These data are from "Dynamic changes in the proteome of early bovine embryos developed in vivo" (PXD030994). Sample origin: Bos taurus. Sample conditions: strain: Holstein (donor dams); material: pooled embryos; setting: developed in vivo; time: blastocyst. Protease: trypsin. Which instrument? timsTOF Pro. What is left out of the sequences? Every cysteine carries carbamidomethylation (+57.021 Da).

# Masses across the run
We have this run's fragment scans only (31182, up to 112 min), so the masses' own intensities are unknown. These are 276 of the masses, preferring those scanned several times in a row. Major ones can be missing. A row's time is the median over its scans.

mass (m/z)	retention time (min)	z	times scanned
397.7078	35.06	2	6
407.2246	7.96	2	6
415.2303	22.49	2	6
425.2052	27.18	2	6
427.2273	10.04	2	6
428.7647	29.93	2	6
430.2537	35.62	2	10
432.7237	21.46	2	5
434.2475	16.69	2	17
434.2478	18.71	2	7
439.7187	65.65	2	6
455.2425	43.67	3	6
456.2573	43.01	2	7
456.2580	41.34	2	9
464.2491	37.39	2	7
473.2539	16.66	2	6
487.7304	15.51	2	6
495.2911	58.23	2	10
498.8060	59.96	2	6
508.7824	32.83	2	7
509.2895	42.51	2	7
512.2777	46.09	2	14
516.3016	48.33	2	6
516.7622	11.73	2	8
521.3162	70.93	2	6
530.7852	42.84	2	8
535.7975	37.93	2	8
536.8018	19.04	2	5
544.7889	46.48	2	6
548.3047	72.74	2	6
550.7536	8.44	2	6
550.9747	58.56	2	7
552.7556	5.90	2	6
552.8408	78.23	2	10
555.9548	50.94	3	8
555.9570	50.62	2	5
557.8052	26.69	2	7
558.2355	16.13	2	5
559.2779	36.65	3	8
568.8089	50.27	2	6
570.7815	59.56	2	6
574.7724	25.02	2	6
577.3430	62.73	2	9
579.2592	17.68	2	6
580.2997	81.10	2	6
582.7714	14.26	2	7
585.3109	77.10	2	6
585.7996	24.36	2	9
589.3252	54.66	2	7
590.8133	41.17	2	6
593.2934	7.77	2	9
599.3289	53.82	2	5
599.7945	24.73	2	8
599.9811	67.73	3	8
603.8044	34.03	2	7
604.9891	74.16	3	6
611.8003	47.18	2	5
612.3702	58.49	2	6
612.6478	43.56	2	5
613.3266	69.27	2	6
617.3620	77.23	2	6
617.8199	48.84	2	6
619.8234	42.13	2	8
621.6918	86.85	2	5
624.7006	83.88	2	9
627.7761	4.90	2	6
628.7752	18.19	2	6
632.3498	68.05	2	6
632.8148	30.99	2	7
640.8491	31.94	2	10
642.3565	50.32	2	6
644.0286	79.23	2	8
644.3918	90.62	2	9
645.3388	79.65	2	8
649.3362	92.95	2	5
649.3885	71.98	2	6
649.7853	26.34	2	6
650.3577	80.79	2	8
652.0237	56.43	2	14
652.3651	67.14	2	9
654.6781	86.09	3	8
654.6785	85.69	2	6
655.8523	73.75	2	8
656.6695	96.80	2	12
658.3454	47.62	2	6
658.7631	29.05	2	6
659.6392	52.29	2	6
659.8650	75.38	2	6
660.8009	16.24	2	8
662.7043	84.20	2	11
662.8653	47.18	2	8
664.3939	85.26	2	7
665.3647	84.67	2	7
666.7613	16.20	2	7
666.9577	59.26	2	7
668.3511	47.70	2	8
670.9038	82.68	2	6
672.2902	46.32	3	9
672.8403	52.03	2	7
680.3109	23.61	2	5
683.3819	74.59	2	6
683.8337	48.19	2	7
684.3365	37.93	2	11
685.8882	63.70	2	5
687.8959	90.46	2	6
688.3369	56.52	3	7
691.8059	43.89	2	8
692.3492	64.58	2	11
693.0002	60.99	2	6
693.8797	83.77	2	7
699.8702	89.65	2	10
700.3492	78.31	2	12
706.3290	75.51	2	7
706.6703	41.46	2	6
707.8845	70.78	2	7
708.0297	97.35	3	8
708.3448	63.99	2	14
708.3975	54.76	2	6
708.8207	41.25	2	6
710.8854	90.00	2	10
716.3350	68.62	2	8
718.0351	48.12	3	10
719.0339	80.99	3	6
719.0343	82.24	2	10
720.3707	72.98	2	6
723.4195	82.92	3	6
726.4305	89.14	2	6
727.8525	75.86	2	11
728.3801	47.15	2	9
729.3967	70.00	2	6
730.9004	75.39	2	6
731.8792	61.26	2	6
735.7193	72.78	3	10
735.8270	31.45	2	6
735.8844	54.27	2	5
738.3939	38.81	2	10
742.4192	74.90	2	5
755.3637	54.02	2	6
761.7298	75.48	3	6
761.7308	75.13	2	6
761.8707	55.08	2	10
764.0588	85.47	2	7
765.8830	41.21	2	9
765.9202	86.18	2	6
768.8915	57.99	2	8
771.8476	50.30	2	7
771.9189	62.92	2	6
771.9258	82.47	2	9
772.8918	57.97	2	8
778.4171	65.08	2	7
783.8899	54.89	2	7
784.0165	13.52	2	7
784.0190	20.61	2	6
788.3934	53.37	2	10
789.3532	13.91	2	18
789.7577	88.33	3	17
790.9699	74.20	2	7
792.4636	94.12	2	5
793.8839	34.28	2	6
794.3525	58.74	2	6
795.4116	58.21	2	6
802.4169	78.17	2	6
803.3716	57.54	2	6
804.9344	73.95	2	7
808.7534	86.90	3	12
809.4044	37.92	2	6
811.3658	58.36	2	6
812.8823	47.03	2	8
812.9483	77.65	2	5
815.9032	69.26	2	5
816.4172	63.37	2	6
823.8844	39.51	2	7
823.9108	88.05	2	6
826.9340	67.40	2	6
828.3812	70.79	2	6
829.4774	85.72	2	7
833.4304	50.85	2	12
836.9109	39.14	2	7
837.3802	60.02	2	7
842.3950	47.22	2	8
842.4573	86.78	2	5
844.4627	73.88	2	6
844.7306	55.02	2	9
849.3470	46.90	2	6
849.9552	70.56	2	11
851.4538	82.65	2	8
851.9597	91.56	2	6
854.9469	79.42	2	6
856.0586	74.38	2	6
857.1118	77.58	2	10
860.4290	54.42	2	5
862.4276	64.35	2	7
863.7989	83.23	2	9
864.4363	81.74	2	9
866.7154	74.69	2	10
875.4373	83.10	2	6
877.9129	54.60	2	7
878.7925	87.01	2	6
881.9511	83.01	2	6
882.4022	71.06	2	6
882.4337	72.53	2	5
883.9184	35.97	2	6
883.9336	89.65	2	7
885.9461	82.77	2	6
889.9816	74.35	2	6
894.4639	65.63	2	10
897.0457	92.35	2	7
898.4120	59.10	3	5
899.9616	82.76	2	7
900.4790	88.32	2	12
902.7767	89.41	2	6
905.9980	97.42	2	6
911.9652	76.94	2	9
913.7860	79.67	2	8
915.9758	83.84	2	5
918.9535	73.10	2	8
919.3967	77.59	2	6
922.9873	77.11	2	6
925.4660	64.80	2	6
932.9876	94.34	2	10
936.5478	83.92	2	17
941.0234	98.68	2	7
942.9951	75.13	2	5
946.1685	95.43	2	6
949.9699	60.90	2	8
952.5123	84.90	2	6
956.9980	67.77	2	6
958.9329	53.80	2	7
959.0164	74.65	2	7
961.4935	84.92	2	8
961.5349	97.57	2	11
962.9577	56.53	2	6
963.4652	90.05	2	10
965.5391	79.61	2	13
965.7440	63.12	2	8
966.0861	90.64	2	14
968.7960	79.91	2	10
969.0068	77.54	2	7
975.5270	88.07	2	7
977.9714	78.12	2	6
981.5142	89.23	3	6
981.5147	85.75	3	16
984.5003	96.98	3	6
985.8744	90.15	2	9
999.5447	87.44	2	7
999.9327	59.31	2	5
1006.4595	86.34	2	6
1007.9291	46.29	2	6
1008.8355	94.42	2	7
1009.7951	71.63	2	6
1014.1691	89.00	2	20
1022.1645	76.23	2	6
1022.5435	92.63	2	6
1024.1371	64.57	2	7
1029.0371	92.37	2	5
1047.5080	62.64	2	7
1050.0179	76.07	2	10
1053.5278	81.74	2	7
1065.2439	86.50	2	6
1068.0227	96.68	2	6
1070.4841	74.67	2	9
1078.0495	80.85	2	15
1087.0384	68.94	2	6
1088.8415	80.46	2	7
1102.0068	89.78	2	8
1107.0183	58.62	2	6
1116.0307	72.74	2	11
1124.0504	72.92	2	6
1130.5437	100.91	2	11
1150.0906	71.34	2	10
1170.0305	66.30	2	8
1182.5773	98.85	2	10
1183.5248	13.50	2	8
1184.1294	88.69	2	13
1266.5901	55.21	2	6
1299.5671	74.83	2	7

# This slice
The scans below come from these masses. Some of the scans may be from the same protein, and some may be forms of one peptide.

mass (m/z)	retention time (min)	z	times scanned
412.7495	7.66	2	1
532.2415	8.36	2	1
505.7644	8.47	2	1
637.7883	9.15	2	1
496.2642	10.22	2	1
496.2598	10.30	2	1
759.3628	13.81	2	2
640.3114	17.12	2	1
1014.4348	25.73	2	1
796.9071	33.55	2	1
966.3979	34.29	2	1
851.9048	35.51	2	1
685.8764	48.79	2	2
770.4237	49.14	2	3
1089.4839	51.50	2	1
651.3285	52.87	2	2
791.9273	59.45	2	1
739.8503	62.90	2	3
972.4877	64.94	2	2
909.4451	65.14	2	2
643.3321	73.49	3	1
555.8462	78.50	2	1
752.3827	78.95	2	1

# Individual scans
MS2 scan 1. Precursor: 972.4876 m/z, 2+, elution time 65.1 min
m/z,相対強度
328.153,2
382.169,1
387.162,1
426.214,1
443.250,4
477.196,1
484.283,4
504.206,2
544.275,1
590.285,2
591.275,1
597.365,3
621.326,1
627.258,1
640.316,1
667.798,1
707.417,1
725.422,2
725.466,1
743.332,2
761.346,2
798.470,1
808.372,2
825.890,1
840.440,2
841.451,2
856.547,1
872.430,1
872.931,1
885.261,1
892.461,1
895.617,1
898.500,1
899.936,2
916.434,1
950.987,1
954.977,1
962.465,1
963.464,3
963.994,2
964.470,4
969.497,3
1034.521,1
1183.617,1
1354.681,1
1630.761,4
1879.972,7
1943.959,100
Explained peaks:
y4: 484.283
y5 +L: 597.365
y6 +Q: 725.422
y7 +D: 840.440
y8 +E: 969.497
y10 +TL: 1183.617
y12 +NG: 1354.681
y14 +EM(+15.99): 1630.761
y15++ +I: 872.430
b4: 443.250
b5 +M(+15.99): 590.285
b7 +NG: 761.346
y6-H2O: 707.417
b7-H2O: 743.332
precursor-H2O++: 963.464
precursor: 1943.959
y15++ M+1: 872.931
Peptide candidates:
#1 ISIEM(+15.99)NGTLEDQLSHLK: 99%

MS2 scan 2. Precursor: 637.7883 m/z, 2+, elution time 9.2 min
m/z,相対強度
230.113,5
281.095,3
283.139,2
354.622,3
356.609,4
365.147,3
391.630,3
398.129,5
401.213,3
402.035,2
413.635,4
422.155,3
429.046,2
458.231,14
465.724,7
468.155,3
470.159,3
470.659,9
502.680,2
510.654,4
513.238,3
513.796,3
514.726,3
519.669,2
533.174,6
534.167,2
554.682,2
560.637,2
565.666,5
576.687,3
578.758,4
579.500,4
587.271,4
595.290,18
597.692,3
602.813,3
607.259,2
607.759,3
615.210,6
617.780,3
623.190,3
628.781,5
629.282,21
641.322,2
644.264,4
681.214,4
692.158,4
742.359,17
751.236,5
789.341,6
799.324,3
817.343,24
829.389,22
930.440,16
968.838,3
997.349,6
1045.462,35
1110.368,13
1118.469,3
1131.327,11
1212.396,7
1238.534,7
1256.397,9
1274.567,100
Explained peaks:
y3 +PER: 401.213
y4 +G: 458.231
y5 +H: 595.290
y6 +F: 742.359
y7 +S: 829.389
y8 +T: 930.440
y8++: 465.724
y9 +D: 1045.462
y10++ +Q: 587.271
b2 +TQ: 230.113
b7: 817.343
y9-NH3++: 514.726
y10-NH3++: 578.758
b7-H2O: 799.324
precursor-H2O++: 628.781
precursor-NH3++: 629.282
precursor: 1274.567
Peptide candidates:
#1 TQDTSFHGPER: 99%

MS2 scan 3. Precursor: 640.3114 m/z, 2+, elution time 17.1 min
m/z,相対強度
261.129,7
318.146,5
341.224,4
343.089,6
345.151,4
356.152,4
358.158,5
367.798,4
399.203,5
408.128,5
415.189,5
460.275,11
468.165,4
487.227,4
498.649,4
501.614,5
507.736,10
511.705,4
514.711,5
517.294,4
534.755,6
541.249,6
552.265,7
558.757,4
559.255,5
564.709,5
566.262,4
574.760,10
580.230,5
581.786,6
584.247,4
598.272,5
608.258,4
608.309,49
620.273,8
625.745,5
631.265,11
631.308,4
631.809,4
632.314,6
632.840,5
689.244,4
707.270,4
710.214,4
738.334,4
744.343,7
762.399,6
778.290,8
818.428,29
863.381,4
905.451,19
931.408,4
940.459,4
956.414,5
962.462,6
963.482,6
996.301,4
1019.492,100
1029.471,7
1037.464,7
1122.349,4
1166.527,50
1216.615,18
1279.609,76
Explained peaks:
y4: 460.275
y8: 818.428
y9 +S: 905.451
y10 +G: 962.462
y11 +G: 1019.492
y12 +M(+15.99): 1166.527
b2 +IM(+15.99): 261.129
b3 +G: 318.146
b7: 620.273
y12-H2O++: 574.760
precursor-CH4SO++: 608.309
precursor-H2O++: 631.308
precursor: 1279.609
precursor-H2O++ M+1: 631.809
precursor-H2O++ M+2: 632.314
Peptide candidates:
#1 IM(+15.99)GGSGTEAALEK: 99%

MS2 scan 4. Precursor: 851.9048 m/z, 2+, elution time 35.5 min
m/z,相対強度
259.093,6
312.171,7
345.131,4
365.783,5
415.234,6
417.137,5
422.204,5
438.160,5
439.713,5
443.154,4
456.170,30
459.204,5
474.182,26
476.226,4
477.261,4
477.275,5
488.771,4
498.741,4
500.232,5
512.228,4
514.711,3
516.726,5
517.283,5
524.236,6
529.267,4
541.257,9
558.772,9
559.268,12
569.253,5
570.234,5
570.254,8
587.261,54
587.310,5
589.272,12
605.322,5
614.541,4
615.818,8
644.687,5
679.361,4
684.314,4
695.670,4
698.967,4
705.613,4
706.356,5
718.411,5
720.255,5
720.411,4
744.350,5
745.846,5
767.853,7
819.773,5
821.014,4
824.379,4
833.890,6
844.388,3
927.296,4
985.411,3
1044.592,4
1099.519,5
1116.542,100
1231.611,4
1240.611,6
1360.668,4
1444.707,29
Explained peaks:
y4: 477.261
y5 +Q: 605.322
y6 +I: 718.411
y10: 1116.542
y10++: 558.772
y12++ +QL: 679.361
y13 +S: 1444.707
b2 +EE: 259.093
b4 +SQ: 474.182
b5 +L: 587.261
b6 +P: 684.314
b9 +DDA: 985.411
y5-H2O: 587.310
y10-NH3: 1099.519
b4-H2O: 456.170
b5-H2O: 569.253
b5-NH3: 570.234
a5: 559.268
PDDAI internal: 512.228
Peptide candidates:
#1 EESQLPDDAIQTTQK: 99%

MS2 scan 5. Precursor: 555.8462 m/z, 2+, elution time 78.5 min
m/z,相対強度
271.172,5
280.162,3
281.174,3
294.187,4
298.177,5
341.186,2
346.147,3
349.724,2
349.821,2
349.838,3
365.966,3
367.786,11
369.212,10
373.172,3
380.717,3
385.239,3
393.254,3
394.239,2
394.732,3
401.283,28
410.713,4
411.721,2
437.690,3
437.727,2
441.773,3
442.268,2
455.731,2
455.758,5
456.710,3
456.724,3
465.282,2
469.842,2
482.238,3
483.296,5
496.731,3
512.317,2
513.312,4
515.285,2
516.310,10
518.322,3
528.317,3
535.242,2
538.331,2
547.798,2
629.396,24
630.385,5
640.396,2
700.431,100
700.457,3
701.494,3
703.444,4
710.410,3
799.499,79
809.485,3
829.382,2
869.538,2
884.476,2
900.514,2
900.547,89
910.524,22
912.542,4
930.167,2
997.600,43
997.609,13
Explained peaks:
y3 +LLR: 401.283
y4 +D: 516.310
y5 +L: 629.396
y6 +A: 700.431
y7 +V: 799.499
y8 +T: 900.547
y9 +P: 997.600
b7: 710.410
y2-NH3: 271.172
y8-H2O++: 441.773
y8-NH3++: 442.268
PTV-H2O internal: 280.162
PTV internal: 298.177
PTVA internal: 369.212
Peptide candidates:
#1 LPTVALDLLR: 99%

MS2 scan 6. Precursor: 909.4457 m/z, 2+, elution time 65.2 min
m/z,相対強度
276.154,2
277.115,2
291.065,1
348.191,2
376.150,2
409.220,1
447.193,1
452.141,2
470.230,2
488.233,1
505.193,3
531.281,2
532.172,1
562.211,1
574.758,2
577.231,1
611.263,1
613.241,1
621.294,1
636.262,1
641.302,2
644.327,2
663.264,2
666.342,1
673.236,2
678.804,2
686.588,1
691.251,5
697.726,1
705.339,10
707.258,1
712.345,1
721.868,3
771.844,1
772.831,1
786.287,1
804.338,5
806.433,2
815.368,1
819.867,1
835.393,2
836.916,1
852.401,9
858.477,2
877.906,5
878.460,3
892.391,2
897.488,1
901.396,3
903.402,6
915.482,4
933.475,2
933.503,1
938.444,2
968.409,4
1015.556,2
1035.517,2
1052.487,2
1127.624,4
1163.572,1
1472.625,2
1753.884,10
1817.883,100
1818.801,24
Explained peaks:
y2 +EK: 276.154
y4 +PD: 488.233
y5 +R: 644.327
y7 +TL: 858.477
y8 +G: 915.482
y10 +IV: 1127.624
y13++ +AED: 721.868
b3 +M(+15.99)LD: 376.150
b4 +A: 447.193
b6 +ED: 691.251
b7 +I: 804.338
b8 +V: 903.402
y4-H2O: 470.230
y8-H2O: 897.488
b6-H2O: 673.236
b13-H2O++: 705.339
precursor: 1817.883
Peptide candidates:
#1 M(+15.99)LDAEDIVGTLRPDEK: 90%

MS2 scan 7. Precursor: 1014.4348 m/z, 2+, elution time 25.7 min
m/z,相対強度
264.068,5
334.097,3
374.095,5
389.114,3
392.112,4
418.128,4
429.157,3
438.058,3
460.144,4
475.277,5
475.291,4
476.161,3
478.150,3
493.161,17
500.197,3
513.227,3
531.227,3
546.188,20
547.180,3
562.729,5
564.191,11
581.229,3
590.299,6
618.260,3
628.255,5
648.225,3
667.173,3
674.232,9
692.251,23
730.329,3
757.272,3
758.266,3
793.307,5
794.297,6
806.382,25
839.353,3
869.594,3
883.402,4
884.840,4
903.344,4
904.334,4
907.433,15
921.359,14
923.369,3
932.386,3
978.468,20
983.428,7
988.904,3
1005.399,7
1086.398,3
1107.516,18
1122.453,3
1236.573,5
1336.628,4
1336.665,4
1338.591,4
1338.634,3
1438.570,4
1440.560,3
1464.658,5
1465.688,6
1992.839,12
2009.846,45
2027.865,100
Explained peaks:
y4: 475.291
y7 +SED: 806.382
y8 +T: 907.433
y9 +A: 978.468
y10 +E: 1107.516
y12 +TQ: 1336.628
y13 +Q: 1464.658
y16++ +ETA: 883.402
b3 +DM(+15.99)E: 392.112
b4 +T: 493.161
b5 +A: 564.191
b6 +Q: 692.251
b7 +T: 793.307
b8 +Q: 921.359
b13: 1438.570
b3-H2O: 374.095
b4-CH4SO: 429.157
b5-CH4SO: 500.197
b5-H2O: 546.188
b6-CH4SO: 628.255
b6-H2O: 674.232
b8-H2O: 903.344
b8-NH3: 904.334
precursor: 2027.865
Peptide candidates:
#1 DM(+15.99)ETAQTQEATSEDSQLK: 99%

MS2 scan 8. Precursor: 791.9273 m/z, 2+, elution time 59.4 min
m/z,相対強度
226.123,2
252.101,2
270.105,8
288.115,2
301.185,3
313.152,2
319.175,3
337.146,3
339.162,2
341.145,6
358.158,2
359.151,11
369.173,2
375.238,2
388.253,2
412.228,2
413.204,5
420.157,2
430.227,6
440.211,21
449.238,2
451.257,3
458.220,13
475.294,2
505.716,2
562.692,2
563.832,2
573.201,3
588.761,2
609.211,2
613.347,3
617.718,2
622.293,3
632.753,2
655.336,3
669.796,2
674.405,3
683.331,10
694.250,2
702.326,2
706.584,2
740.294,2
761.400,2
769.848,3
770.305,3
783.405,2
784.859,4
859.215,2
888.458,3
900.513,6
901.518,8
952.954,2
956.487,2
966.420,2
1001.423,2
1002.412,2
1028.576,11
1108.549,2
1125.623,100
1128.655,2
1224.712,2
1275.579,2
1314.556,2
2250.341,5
Explained peaks:
y6: 674.405
y8 +PE: 900.513
y10 +GA: 1028.576
y11 +P: 1125.623
y12 +V: 1224.712
b3 +GET: 288.115
b4 +A: 359.151
b5 +V: 458.220
b8 +PGA: 683.331
b3-H2O: 270.105
b4-H2O: 341.145
b5-H2O: 440.211
a5: 430.227
a8: 655.336
precursor-NH3++: 783.405
Peptide candidates:
#1 GETAVPGAPETLTALR: 90%

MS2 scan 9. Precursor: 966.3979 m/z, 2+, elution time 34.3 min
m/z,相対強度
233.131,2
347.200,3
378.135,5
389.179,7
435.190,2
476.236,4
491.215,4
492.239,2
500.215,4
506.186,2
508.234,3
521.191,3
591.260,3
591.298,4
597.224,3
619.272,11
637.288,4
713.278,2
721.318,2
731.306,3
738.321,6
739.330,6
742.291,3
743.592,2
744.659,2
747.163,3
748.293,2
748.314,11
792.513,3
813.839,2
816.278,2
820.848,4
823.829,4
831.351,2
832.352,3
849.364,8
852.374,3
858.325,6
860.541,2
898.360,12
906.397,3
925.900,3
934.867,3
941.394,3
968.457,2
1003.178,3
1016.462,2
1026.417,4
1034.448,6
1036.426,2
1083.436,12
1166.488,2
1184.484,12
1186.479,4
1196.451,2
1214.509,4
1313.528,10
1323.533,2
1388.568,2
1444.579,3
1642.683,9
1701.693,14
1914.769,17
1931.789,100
Explained peaks:
y4: 476.236
y5 +D: 591.260
y6 +F: 738.321
y7 +C: 898.360
y8 +Q: 1026.417
y9 +G: 1083.436
y10 +T: 1184.484
y11 +E: 1313.528
y14 +M(+15.99)IQ: 1701.693
b3 +TEM(+15.99): 378.135
b4 +I: 491.215
b5 +Q: 619.272
b6 +E: 748.314
b7 +T: 849.364
b8 +G: 906.397
b9 +Q: 1034.448
y10-H2O: 1166.488
b7-H2O: 831.351
b11-H2O: 1323.533
precursor: 1931.789
Peptide candidates:
#1 TEM(+15.99)IQETGQCFDEEAK: 99%

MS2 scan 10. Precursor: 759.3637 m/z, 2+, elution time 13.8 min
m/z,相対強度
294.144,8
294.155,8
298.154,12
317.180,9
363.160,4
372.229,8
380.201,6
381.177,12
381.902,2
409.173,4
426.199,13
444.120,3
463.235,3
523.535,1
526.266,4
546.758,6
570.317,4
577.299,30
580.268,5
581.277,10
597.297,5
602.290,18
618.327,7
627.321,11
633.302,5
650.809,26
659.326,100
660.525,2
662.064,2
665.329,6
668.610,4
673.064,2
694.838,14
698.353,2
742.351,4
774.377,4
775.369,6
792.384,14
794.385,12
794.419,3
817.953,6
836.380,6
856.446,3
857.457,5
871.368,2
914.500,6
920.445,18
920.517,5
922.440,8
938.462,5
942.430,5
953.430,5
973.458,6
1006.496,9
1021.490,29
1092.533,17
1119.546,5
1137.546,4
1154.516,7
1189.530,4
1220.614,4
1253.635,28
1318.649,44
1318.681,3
Explained peaks:
y2 +M(+15.99)K: 294.144
y3 +S: 381.177
y5 +PV: 577.299
y7 +QS: 792.384
y8 +Q: 920.445
y9 +T: 1021.490
y10 +A: 1092.533
y10++: 546.758
y11 +Q: 1220.614
y12++ +P: 659.326
y13++ +A: 694.838
b4: 426.199
b11: 1137.546
y3-CH4SO: 317.180
y7-H2O: 774.377
y7-NH3: 775.369
y8-CH4SO: 856.446
y11-NH3++: 602.290
y12-CH4SO: 1253.635
y12-CH4SO++: 627.321
y12-NH3++: 650.809
b4-NH3: 409.173
b6-H2O: 580.268
b8-H2O: 836.380
b11-H2O: 1119.546
Peptide candidates:
#1 EAPQATQQSPVSM(+15.99)K: 99%

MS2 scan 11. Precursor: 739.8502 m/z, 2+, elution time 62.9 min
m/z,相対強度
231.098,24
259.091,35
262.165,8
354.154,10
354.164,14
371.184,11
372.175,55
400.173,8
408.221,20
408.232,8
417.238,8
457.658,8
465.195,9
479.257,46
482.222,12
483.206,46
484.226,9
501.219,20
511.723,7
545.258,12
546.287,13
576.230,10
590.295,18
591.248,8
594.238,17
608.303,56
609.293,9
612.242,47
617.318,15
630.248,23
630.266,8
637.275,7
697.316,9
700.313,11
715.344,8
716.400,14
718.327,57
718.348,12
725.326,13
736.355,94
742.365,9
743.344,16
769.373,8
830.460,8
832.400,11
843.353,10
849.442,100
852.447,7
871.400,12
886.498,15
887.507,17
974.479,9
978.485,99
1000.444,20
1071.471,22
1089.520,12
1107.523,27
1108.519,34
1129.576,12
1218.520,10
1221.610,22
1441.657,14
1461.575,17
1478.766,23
Explained peaks:
y3 +FNK: 408.221
y4 +A: 479.257
y5 +E: 608.303
y6 +Q: 736.355
y7 +L: 849.442
y8 +E: 978.485
y9 +E: 1107.523
b2 +EE: 259.091
b3 +L: 372.175
b4 +E: 501.219
b5 +E: 630.266
b6 +L: 743.344
b7 +Q: 871.400
b8 +E: 1000.444
b9 +A: 1071.471
y5-H2O: 590.295
y6-H2O: 718.348
y9-H2O: 1089.520
y9-H2O++: 545.258
b3-H2O: 354.164
b4-H2O: 483.206
b5-H2O: 612.242
b6-H2O: 725.326
a2: 231.098
a6: 715.344
y9 M+1: 1108.519
Peptide candidates:
#1 EELEELQEAFNK: 99%

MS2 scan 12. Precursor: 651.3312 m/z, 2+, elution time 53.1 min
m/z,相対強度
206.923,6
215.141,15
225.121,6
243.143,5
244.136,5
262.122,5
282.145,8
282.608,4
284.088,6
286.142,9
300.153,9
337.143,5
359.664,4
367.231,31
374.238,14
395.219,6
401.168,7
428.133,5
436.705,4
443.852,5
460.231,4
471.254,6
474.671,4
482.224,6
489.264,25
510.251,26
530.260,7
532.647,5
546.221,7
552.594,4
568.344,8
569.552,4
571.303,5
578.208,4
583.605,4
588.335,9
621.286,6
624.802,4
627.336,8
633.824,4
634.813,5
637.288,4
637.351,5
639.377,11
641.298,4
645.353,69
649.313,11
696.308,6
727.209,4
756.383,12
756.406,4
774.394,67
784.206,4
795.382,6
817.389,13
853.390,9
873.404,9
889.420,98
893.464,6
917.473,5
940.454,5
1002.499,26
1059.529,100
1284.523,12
Explained peaks:
y3 +NLK: 374.238
y4 +D: 489.264
y5 +V: 588.335
y6 +G: 645.353
y7 +E: 774.394
y8 +D: 889.420
y9 +L: 1002.499
y10 +G: 1059.529
y10++: 530.260
b3 +ELG: 300.153
y4-H2O: 471.254
y5-NH3: 571.303
y6-H2O: 627.336
y7-H2O: 756.383
y8-NH3++: 436.705
b2-H2O: 225.121
b3-H2O: 282.145
b5-H2O: 510.251
b7-H2O: 696.308
b8-H2O: 795.382
a2: 215.141
Peptide candidates:
#1 ELGLDEGVDNLK: 99%

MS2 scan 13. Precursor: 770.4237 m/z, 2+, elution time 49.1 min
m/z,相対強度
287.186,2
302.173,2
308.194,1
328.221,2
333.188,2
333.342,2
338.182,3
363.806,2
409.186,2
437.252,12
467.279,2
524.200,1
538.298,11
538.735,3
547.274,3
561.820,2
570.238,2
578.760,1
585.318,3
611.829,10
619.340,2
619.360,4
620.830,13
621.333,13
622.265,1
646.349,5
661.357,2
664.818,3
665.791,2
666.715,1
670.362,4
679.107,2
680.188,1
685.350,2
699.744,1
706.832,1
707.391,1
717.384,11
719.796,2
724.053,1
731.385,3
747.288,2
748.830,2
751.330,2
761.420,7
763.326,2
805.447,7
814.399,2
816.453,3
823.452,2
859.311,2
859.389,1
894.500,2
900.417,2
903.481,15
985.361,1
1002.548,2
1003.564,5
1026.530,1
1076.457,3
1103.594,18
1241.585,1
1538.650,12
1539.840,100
Explained peaks:
y3 +GTR: 333.188
y5 +VD: 547.274
y6 +V: 646.349
y7 +A: 717.384
y8 +V: 816.453
y9 +S: 903.481
y10 +V: 1002.548
y11 +T: 1103.594
y12++ +H: 620.830
y13++ +V: 670.362
b4: 437.252
b5 +T: 538.298
b8 +VSV: 823.452
b9 +A: 894.500
y12-H2O++: 611.829
y13-H2O++: 661.357
b6-H2O: 619.360
b8-H2O: 805.447
precursor-H2O++: 761.420
precursor: 1539.840
VHT internal: 338.182
y12++ M+1: 621.333
Peptide candidates:
#1 SLVHTVSVAVVDGTR: 99%

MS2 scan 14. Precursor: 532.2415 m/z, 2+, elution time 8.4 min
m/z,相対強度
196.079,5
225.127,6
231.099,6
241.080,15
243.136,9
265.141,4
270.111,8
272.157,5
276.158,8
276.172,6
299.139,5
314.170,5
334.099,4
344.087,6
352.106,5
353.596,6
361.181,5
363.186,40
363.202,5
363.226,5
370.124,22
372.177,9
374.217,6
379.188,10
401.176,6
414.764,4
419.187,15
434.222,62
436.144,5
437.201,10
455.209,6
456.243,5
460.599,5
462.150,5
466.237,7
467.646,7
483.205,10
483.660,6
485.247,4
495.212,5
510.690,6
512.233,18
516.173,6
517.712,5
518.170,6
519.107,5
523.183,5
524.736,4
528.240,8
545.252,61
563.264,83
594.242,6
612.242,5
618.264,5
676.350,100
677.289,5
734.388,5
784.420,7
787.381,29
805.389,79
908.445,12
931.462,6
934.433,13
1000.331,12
Explained peaks:
y3 +SEK: 363.186
y4 +A: 434.222
y5 +E: 563.264
y6 +L: 676.350
y7 +E: 805.389
y8 +E: 934.433
y5-H2O: 545.252
y7-H2O: 787.381
b2-H2O: 241.080
b3-H2O: 370.124
b4-H2O: 483.205
b5-H2O: 612.242
a2: 231.099
LEA internal: 314.170
EEL internal: 372.177
Peptide candidates:
#1 EEELEASEK: 99%

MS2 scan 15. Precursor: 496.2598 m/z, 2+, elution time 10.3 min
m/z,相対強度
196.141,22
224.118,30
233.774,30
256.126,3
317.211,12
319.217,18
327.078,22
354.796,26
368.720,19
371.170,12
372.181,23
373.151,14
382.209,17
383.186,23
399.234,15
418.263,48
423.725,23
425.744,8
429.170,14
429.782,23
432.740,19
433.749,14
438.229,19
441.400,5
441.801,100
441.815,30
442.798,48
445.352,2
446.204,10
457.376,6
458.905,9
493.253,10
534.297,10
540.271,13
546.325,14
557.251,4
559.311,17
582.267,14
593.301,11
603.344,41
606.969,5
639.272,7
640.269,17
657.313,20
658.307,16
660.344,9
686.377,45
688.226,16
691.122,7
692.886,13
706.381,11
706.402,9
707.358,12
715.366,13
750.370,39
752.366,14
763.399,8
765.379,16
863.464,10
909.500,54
Explained peaks:
y4: 418.263
y5 +Q: 546.325
y6 +G: 603.344
y7 +M(+15.99): 750.370
y8 +L: 863.464
b4: 446.204
y7-CH4SO: 686.377
y8-NH3++: 423.725
b3-H2O: 371.170
b4-CH4SO: 382.209
Peptide candidates:
#1 QLM(+15.99)GQTLGK: 90%

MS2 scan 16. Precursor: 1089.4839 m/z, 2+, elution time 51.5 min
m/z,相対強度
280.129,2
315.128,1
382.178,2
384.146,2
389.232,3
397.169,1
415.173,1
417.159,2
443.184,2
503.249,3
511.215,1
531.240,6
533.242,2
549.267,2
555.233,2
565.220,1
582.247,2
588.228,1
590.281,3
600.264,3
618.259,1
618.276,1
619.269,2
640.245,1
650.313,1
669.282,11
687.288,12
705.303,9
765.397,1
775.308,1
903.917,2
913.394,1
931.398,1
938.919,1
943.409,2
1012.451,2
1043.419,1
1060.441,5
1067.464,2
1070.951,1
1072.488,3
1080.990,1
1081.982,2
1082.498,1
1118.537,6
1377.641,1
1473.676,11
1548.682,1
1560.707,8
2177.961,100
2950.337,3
Explained peaks:
y4: 549.267
y5 +T: 650.313
y9: 1118.537
y12 +PEE: 1473.676
y13 +S: 1560.707
b6: 531.240
b7 +S: 618.276
b8 +S: 705.303
b10 +PE: 931.398
b11 +E: 1060.441
b7-H2O: 600.264
b8-H2O: 687.288
b10-H2O: 913.394
a7: 590.281
precursor: 2177.961
Peptide candidates:
#1 GVESSASSPEEPEEITCLEK: 90%

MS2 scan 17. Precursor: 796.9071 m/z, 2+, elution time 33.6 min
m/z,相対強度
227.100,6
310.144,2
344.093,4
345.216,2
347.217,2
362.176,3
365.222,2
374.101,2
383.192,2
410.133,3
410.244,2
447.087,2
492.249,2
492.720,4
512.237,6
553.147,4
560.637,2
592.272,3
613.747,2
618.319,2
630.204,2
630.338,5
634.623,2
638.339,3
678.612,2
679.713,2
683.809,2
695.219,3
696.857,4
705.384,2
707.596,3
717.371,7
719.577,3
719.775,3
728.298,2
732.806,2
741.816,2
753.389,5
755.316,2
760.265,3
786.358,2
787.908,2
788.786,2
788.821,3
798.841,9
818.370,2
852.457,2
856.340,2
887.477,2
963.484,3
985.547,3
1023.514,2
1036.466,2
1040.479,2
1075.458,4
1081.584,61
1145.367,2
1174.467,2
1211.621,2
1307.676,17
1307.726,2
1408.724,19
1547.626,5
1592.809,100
Explained peaks:
y3 +PTK: 345.216
y6 +PST: 630.338
y7 +S: 717.371
y9 +AV: 887.477
y11 +PP: 1081.584
y13 +PE: 1307.676
y14 +T: 1408.724
y15++ +P: 753.389
b4: 383.192
b5 +E: 512.237
b10: 963.484
precursor-H2O++: 787.908
precursor: 1592.809
Peptide candidates:
#1 SPTPEPPAVSPSTPTK: 99%

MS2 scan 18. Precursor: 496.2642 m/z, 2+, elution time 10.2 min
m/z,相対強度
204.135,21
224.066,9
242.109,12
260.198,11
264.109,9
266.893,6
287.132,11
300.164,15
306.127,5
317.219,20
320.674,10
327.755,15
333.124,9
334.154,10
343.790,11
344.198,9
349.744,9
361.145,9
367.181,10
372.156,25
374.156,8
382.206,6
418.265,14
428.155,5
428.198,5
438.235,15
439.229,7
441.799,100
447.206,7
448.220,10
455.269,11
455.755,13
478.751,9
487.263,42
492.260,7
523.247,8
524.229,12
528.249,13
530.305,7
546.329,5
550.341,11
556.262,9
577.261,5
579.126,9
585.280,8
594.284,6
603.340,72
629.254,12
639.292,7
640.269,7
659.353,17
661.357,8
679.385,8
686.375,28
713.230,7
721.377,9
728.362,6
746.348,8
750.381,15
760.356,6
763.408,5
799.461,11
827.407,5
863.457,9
The same precursor as scan 15 and at about the same time. Recurring here: scan 15's y4, y5, y6, y7 and y8.
Explained peaks:
y2 +GK: 204.135
y3 +L: 317.219
y4 +T: 418.265
y5 +Q: 546.329
y6 +G: 603.340
y7 +M(+15.99): 750.381
y8 +L: 863.457
y7-NH3++: 367.181
y8-CH4SO: 799.461
b3-NH3: 372.156
b4-CH4SO: 382.206
b4-H2O: 428.198
b5-H2O: 556.262
b8-H2O: 827.407
precursor-H2O++: 487.263
GQT internal: 287.132
M(+15.99)GQ internal: 333.124
Peptide candidates:
#1 QLM(+15.99)GQTLGK: 99%

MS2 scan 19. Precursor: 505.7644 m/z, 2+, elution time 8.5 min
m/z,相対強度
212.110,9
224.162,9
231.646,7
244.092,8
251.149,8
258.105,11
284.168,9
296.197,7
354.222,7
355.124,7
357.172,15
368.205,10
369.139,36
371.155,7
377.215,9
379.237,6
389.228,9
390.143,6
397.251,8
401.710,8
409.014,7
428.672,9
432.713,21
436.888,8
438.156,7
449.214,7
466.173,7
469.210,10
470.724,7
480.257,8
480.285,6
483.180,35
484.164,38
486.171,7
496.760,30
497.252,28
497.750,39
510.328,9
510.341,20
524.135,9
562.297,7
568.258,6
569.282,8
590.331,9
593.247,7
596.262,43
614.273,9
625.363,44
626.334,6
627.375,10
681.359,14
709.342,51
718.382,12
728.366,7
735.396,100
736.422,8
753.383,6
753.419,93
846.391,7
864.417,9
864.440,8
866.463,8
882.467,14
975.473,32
Explained peaks:
y2 +HK: 284.168
y3 +L: 397.251
y4 +L: 510.341
y5 +D: 625.363
y6 +Q: 753.419
y6++: 377.215
y7 +E: 882.467
b2 +QE: 258.105
b5 +QDL: 614.273
b7 +LH: 864.417
b7++: 432.713
y6-H2O: 735.396
y6-H2O++: 368.205
y7-H2O: 864.440
b3-NH3: 369.139
b4-H2O: 483.180
b4-NH3: 484.164
b5-H2O: 596.262
b6-H2O: 709.342
b7-H2O: 846.391
precursor-H2O++: 496.760
precursor-NH3++: 497.252
QD internal: 244.092
LH internal: 251.149
QDL internal: 357.172
Peptide candidates:
#1 QEQDLLHK: 99%

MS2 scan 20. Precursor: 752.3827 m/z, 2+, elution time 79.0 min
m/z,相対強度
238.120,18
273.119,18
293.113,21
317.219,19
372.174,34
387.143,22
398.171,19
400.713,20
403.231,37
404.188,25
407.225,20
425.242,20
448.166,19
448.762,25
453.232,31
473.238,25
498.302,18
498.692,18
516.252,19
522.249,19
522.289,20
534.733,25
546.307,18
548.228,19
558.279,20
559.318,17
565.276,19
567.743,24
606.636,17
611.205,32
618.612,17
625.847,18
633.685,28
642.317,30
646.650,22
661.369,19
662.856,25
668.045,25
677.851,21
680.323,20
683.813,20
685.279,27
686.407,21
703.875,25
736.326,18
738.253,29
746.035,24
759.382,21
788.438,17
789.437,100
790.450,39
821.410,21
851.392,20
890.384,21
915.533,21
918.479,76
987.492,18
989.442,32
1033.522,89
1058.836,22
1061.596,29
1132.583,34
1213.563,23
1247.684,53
Explained peaks:
y3 +LGK: 317.219
y7: 789.437
y8 +E: 918.479
y9 +D: 1033.522
y10 +V: 1132.583
b3 +EEL: 372.174
y10-NH3++: 558.279
b4-H2O: 453.232
PFLD internal: 473.238
Peptide candidates:
#1 EELVDEPFLDLGK: 90%

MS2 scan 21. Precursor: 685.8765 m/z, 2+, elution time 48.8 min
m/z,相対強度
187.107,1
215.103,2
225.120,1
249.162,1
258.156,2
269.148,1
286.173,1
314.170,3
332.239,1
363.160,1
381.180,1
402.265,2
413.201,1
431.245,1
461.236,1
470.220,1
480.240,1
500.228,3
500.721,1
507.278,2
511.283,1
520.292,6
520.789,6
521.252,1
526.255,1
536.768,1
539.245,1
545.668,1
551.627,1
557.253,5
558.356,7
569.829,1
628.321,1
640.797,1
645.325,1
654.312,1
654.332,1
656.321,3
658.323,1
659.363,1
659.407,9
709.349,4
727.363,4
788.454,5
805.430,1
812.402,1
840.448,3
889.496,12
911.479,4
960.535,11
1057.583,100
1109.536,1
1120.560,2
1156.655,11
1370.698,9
Explained peaks:
y4: 402.265
y6 +GV: 558.356
y7 +T: 659.407
y8 +E: 788.454
y9 +T: 889.496
y10 +A: 960.535
y11 +P: 1057.583
y12 +V: 1156.655
b2 +DV: 215.103
b3 +V: 314.170
y11-H2O++: 520.292
y11-NH3++: 520.789
y12-H2O++: 569.829
a2: 187.107
a3: 286.173
PATETG internal: 557.253
Peptide candidates:
#1 DVVPATETGVALAK: 99%

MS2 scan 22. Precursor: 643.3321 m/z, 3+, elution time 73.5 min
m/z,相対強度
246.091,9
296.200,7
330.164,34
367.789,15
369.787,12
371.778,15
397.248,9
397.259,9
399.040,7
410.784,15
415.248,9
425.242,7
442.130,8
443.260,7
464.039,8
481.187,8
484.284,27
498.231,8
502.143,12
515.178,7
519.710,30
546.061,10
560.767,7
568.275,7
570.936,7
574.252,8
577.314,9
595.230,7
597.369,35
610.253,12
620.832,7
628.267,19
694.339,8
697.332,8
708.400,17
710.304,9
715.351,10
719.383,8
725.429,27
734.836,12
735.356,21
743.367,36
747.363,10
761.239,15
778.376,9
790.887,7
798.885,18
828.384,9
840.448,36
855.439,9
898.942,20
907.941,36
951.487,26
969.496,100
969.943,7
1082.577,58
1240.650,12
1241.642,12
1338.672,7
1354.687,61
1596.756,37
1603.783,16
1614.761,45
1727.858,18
Against scan 1, the neutral mass is about 15.99 Da lighter. Recurring here: scan 1's y4, y5, y6, y7, y8 and y12. Shifted by that mass: that scan's y14 to 1614.761.
Explained peaks:
y3 +HLK: 397.259
y4 +S: 484.284
y5 +L: 597.369
y6 +Q: 725.429
y7 +D: 840.448
y8 +E: 969.496
y9 +L: 1082.577
y11 +GT: 1240.650
y11++: 620.832
y12 +N: 1354.687
y13++ +M: 743.367
y14 +E: 1614.761
y15 +I: 1727.858
y16++ +S: 907.941
y6-NH3: 708.400
y8-H2O: 951.487
y14-H2O: 1596.756
y14-H2O++: 798.885
y15-H2O++: 855.439
y16-H2O++: 898.942
b3-H2O: 296.200
b4-H2O: 425.242
b8-H2O: 828.384
MN internal: 246.091
SIE internal: 330.164
Peptide candidates:
#1 ISIEMNGTLEDQLSHLK: 99%

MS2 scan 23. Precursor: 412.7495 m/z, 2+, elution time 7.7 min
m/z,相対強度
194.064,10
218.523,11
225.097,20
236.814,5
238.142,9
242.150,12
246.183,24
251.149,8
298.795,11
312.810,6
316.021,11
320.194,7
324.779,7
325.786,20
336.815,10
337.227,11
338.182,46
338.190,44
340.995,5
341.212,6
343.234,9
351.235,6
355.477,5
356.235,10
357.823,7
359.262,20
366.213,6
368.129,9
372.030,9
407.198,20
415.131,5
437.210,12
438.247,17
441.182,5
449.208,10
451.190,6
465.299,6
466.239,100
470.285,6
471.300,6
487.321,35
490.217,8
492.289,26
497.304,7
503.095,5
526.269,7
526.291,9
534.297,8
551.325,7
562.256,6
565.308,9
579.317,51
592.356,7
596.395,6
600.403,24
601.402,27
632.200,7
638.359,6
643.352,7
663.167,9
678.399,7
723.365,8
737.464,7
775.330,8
Explained peaks:
y2 +VK: 246.183
y3 +L: 359.262
y4 +Q: 487.321
y5 +I: 600.403
y6 +H: 737.464
b2 +SH: 225.097
b3 +I: 338.182
b4 +Q: 466.239
b5 +L: 579.317
b6 +V: 678.399
b4-NH3: 449.208
a4: 438.247
a5: 551.325
IQ internal: 242.150
HI internal: 251.149
HIQL internal: 492.289
Peptide candidates:
#1 SHIQLVK: 99%

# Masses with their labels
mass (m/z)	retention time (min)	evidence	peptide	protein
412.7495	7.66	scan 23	SHIQLVK	DIABLO
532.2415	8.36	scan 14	EEELEASEK	AKAP12
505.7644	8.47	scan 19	QEQDLLHK	MYBBP1A
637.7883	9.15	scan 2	TQDTSFHGPER	MYBBP1A
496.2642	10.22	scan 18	QLM(+15.99)GQTLGK	MYBBP1A
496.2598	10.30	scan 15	QLM(+15.99)GQTLGK	MYBBP1A
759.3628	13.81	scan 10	EAPQATQQSPVSM(+15.99)K	MYBBP1A
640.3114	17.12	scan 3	IM(+15.99)GGSGTEAALEK	Leucine zipper protein 1 (A0AAA9S794)
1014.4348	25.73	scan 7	DM(+15.99)ETAQTQEATSEDSQLK	MAP4
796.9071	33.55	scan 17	SPTPEPPAVSPSTPTK	MYBBP1A
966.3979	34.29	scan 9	TEM(+15.99)IQETGQCFDEEAK	AKAP12
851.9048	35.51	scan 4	EESQLPDDAIQTTQK	AKAP12
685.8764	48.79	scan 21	DVVPATETGVALAK	MAP4
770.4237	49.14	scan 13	SLVHTVSVAVVDGTR	AKAP12
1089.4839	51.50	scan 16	GVESSASSPEEPEEITCLEK	AKAP12
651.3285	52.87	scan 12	ELGLDEGVDNLK	DNAJC9
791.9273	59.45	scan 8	GETAVPGAPETLTALR	PGP
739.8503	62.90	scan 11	EELEELQEAFNK	PLS1
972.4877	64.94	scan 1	ISIEM(+15.99)NGTLEDQLSHLK	ACTN4
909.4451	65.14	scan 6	M(+15.99)LDAEDIVGTLRPDEK	a variant or close relative of ACTN4
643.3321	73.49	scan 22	ISIEMNGTLEDQLSHLK	ACTN4
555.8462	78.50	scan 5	LPTVALDLLR	MYBBP1A
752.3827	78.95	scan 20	EELVDEPFLDLGK	PATJ

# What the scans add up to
- Scans 1, 6 and 22: 2 peptides of Alpha-actinin-4 (ACTN4, A5D7D1) or of its close relatives.
- Scans 2, 5, 10, 15, 17, 18 and 19: 6 peptides of MYB binding protein 1a (MYBBP1A, E1BKX3). These scans cover residues 268-277, 437-447, 878-885, 1067-1075, 1172-1185 and 1255-1270 of its 1353 residues.
- Scans 4, 9, 13, 14 and 16: 5 peptides of A-kinase anchoring protein 12 (AKAP12, A0A3Q1MSB2). These scans cover residues 307-315, 535-554, 863-877, 1018-1032 and 1226-1241 of its 1740 residues.
- Scans 7 and 21: 2 peptides of Microtubule-associated protein 4 (MAP4, P36225). These scans cover residues 263-276 and 540-557 of its 1072 residues.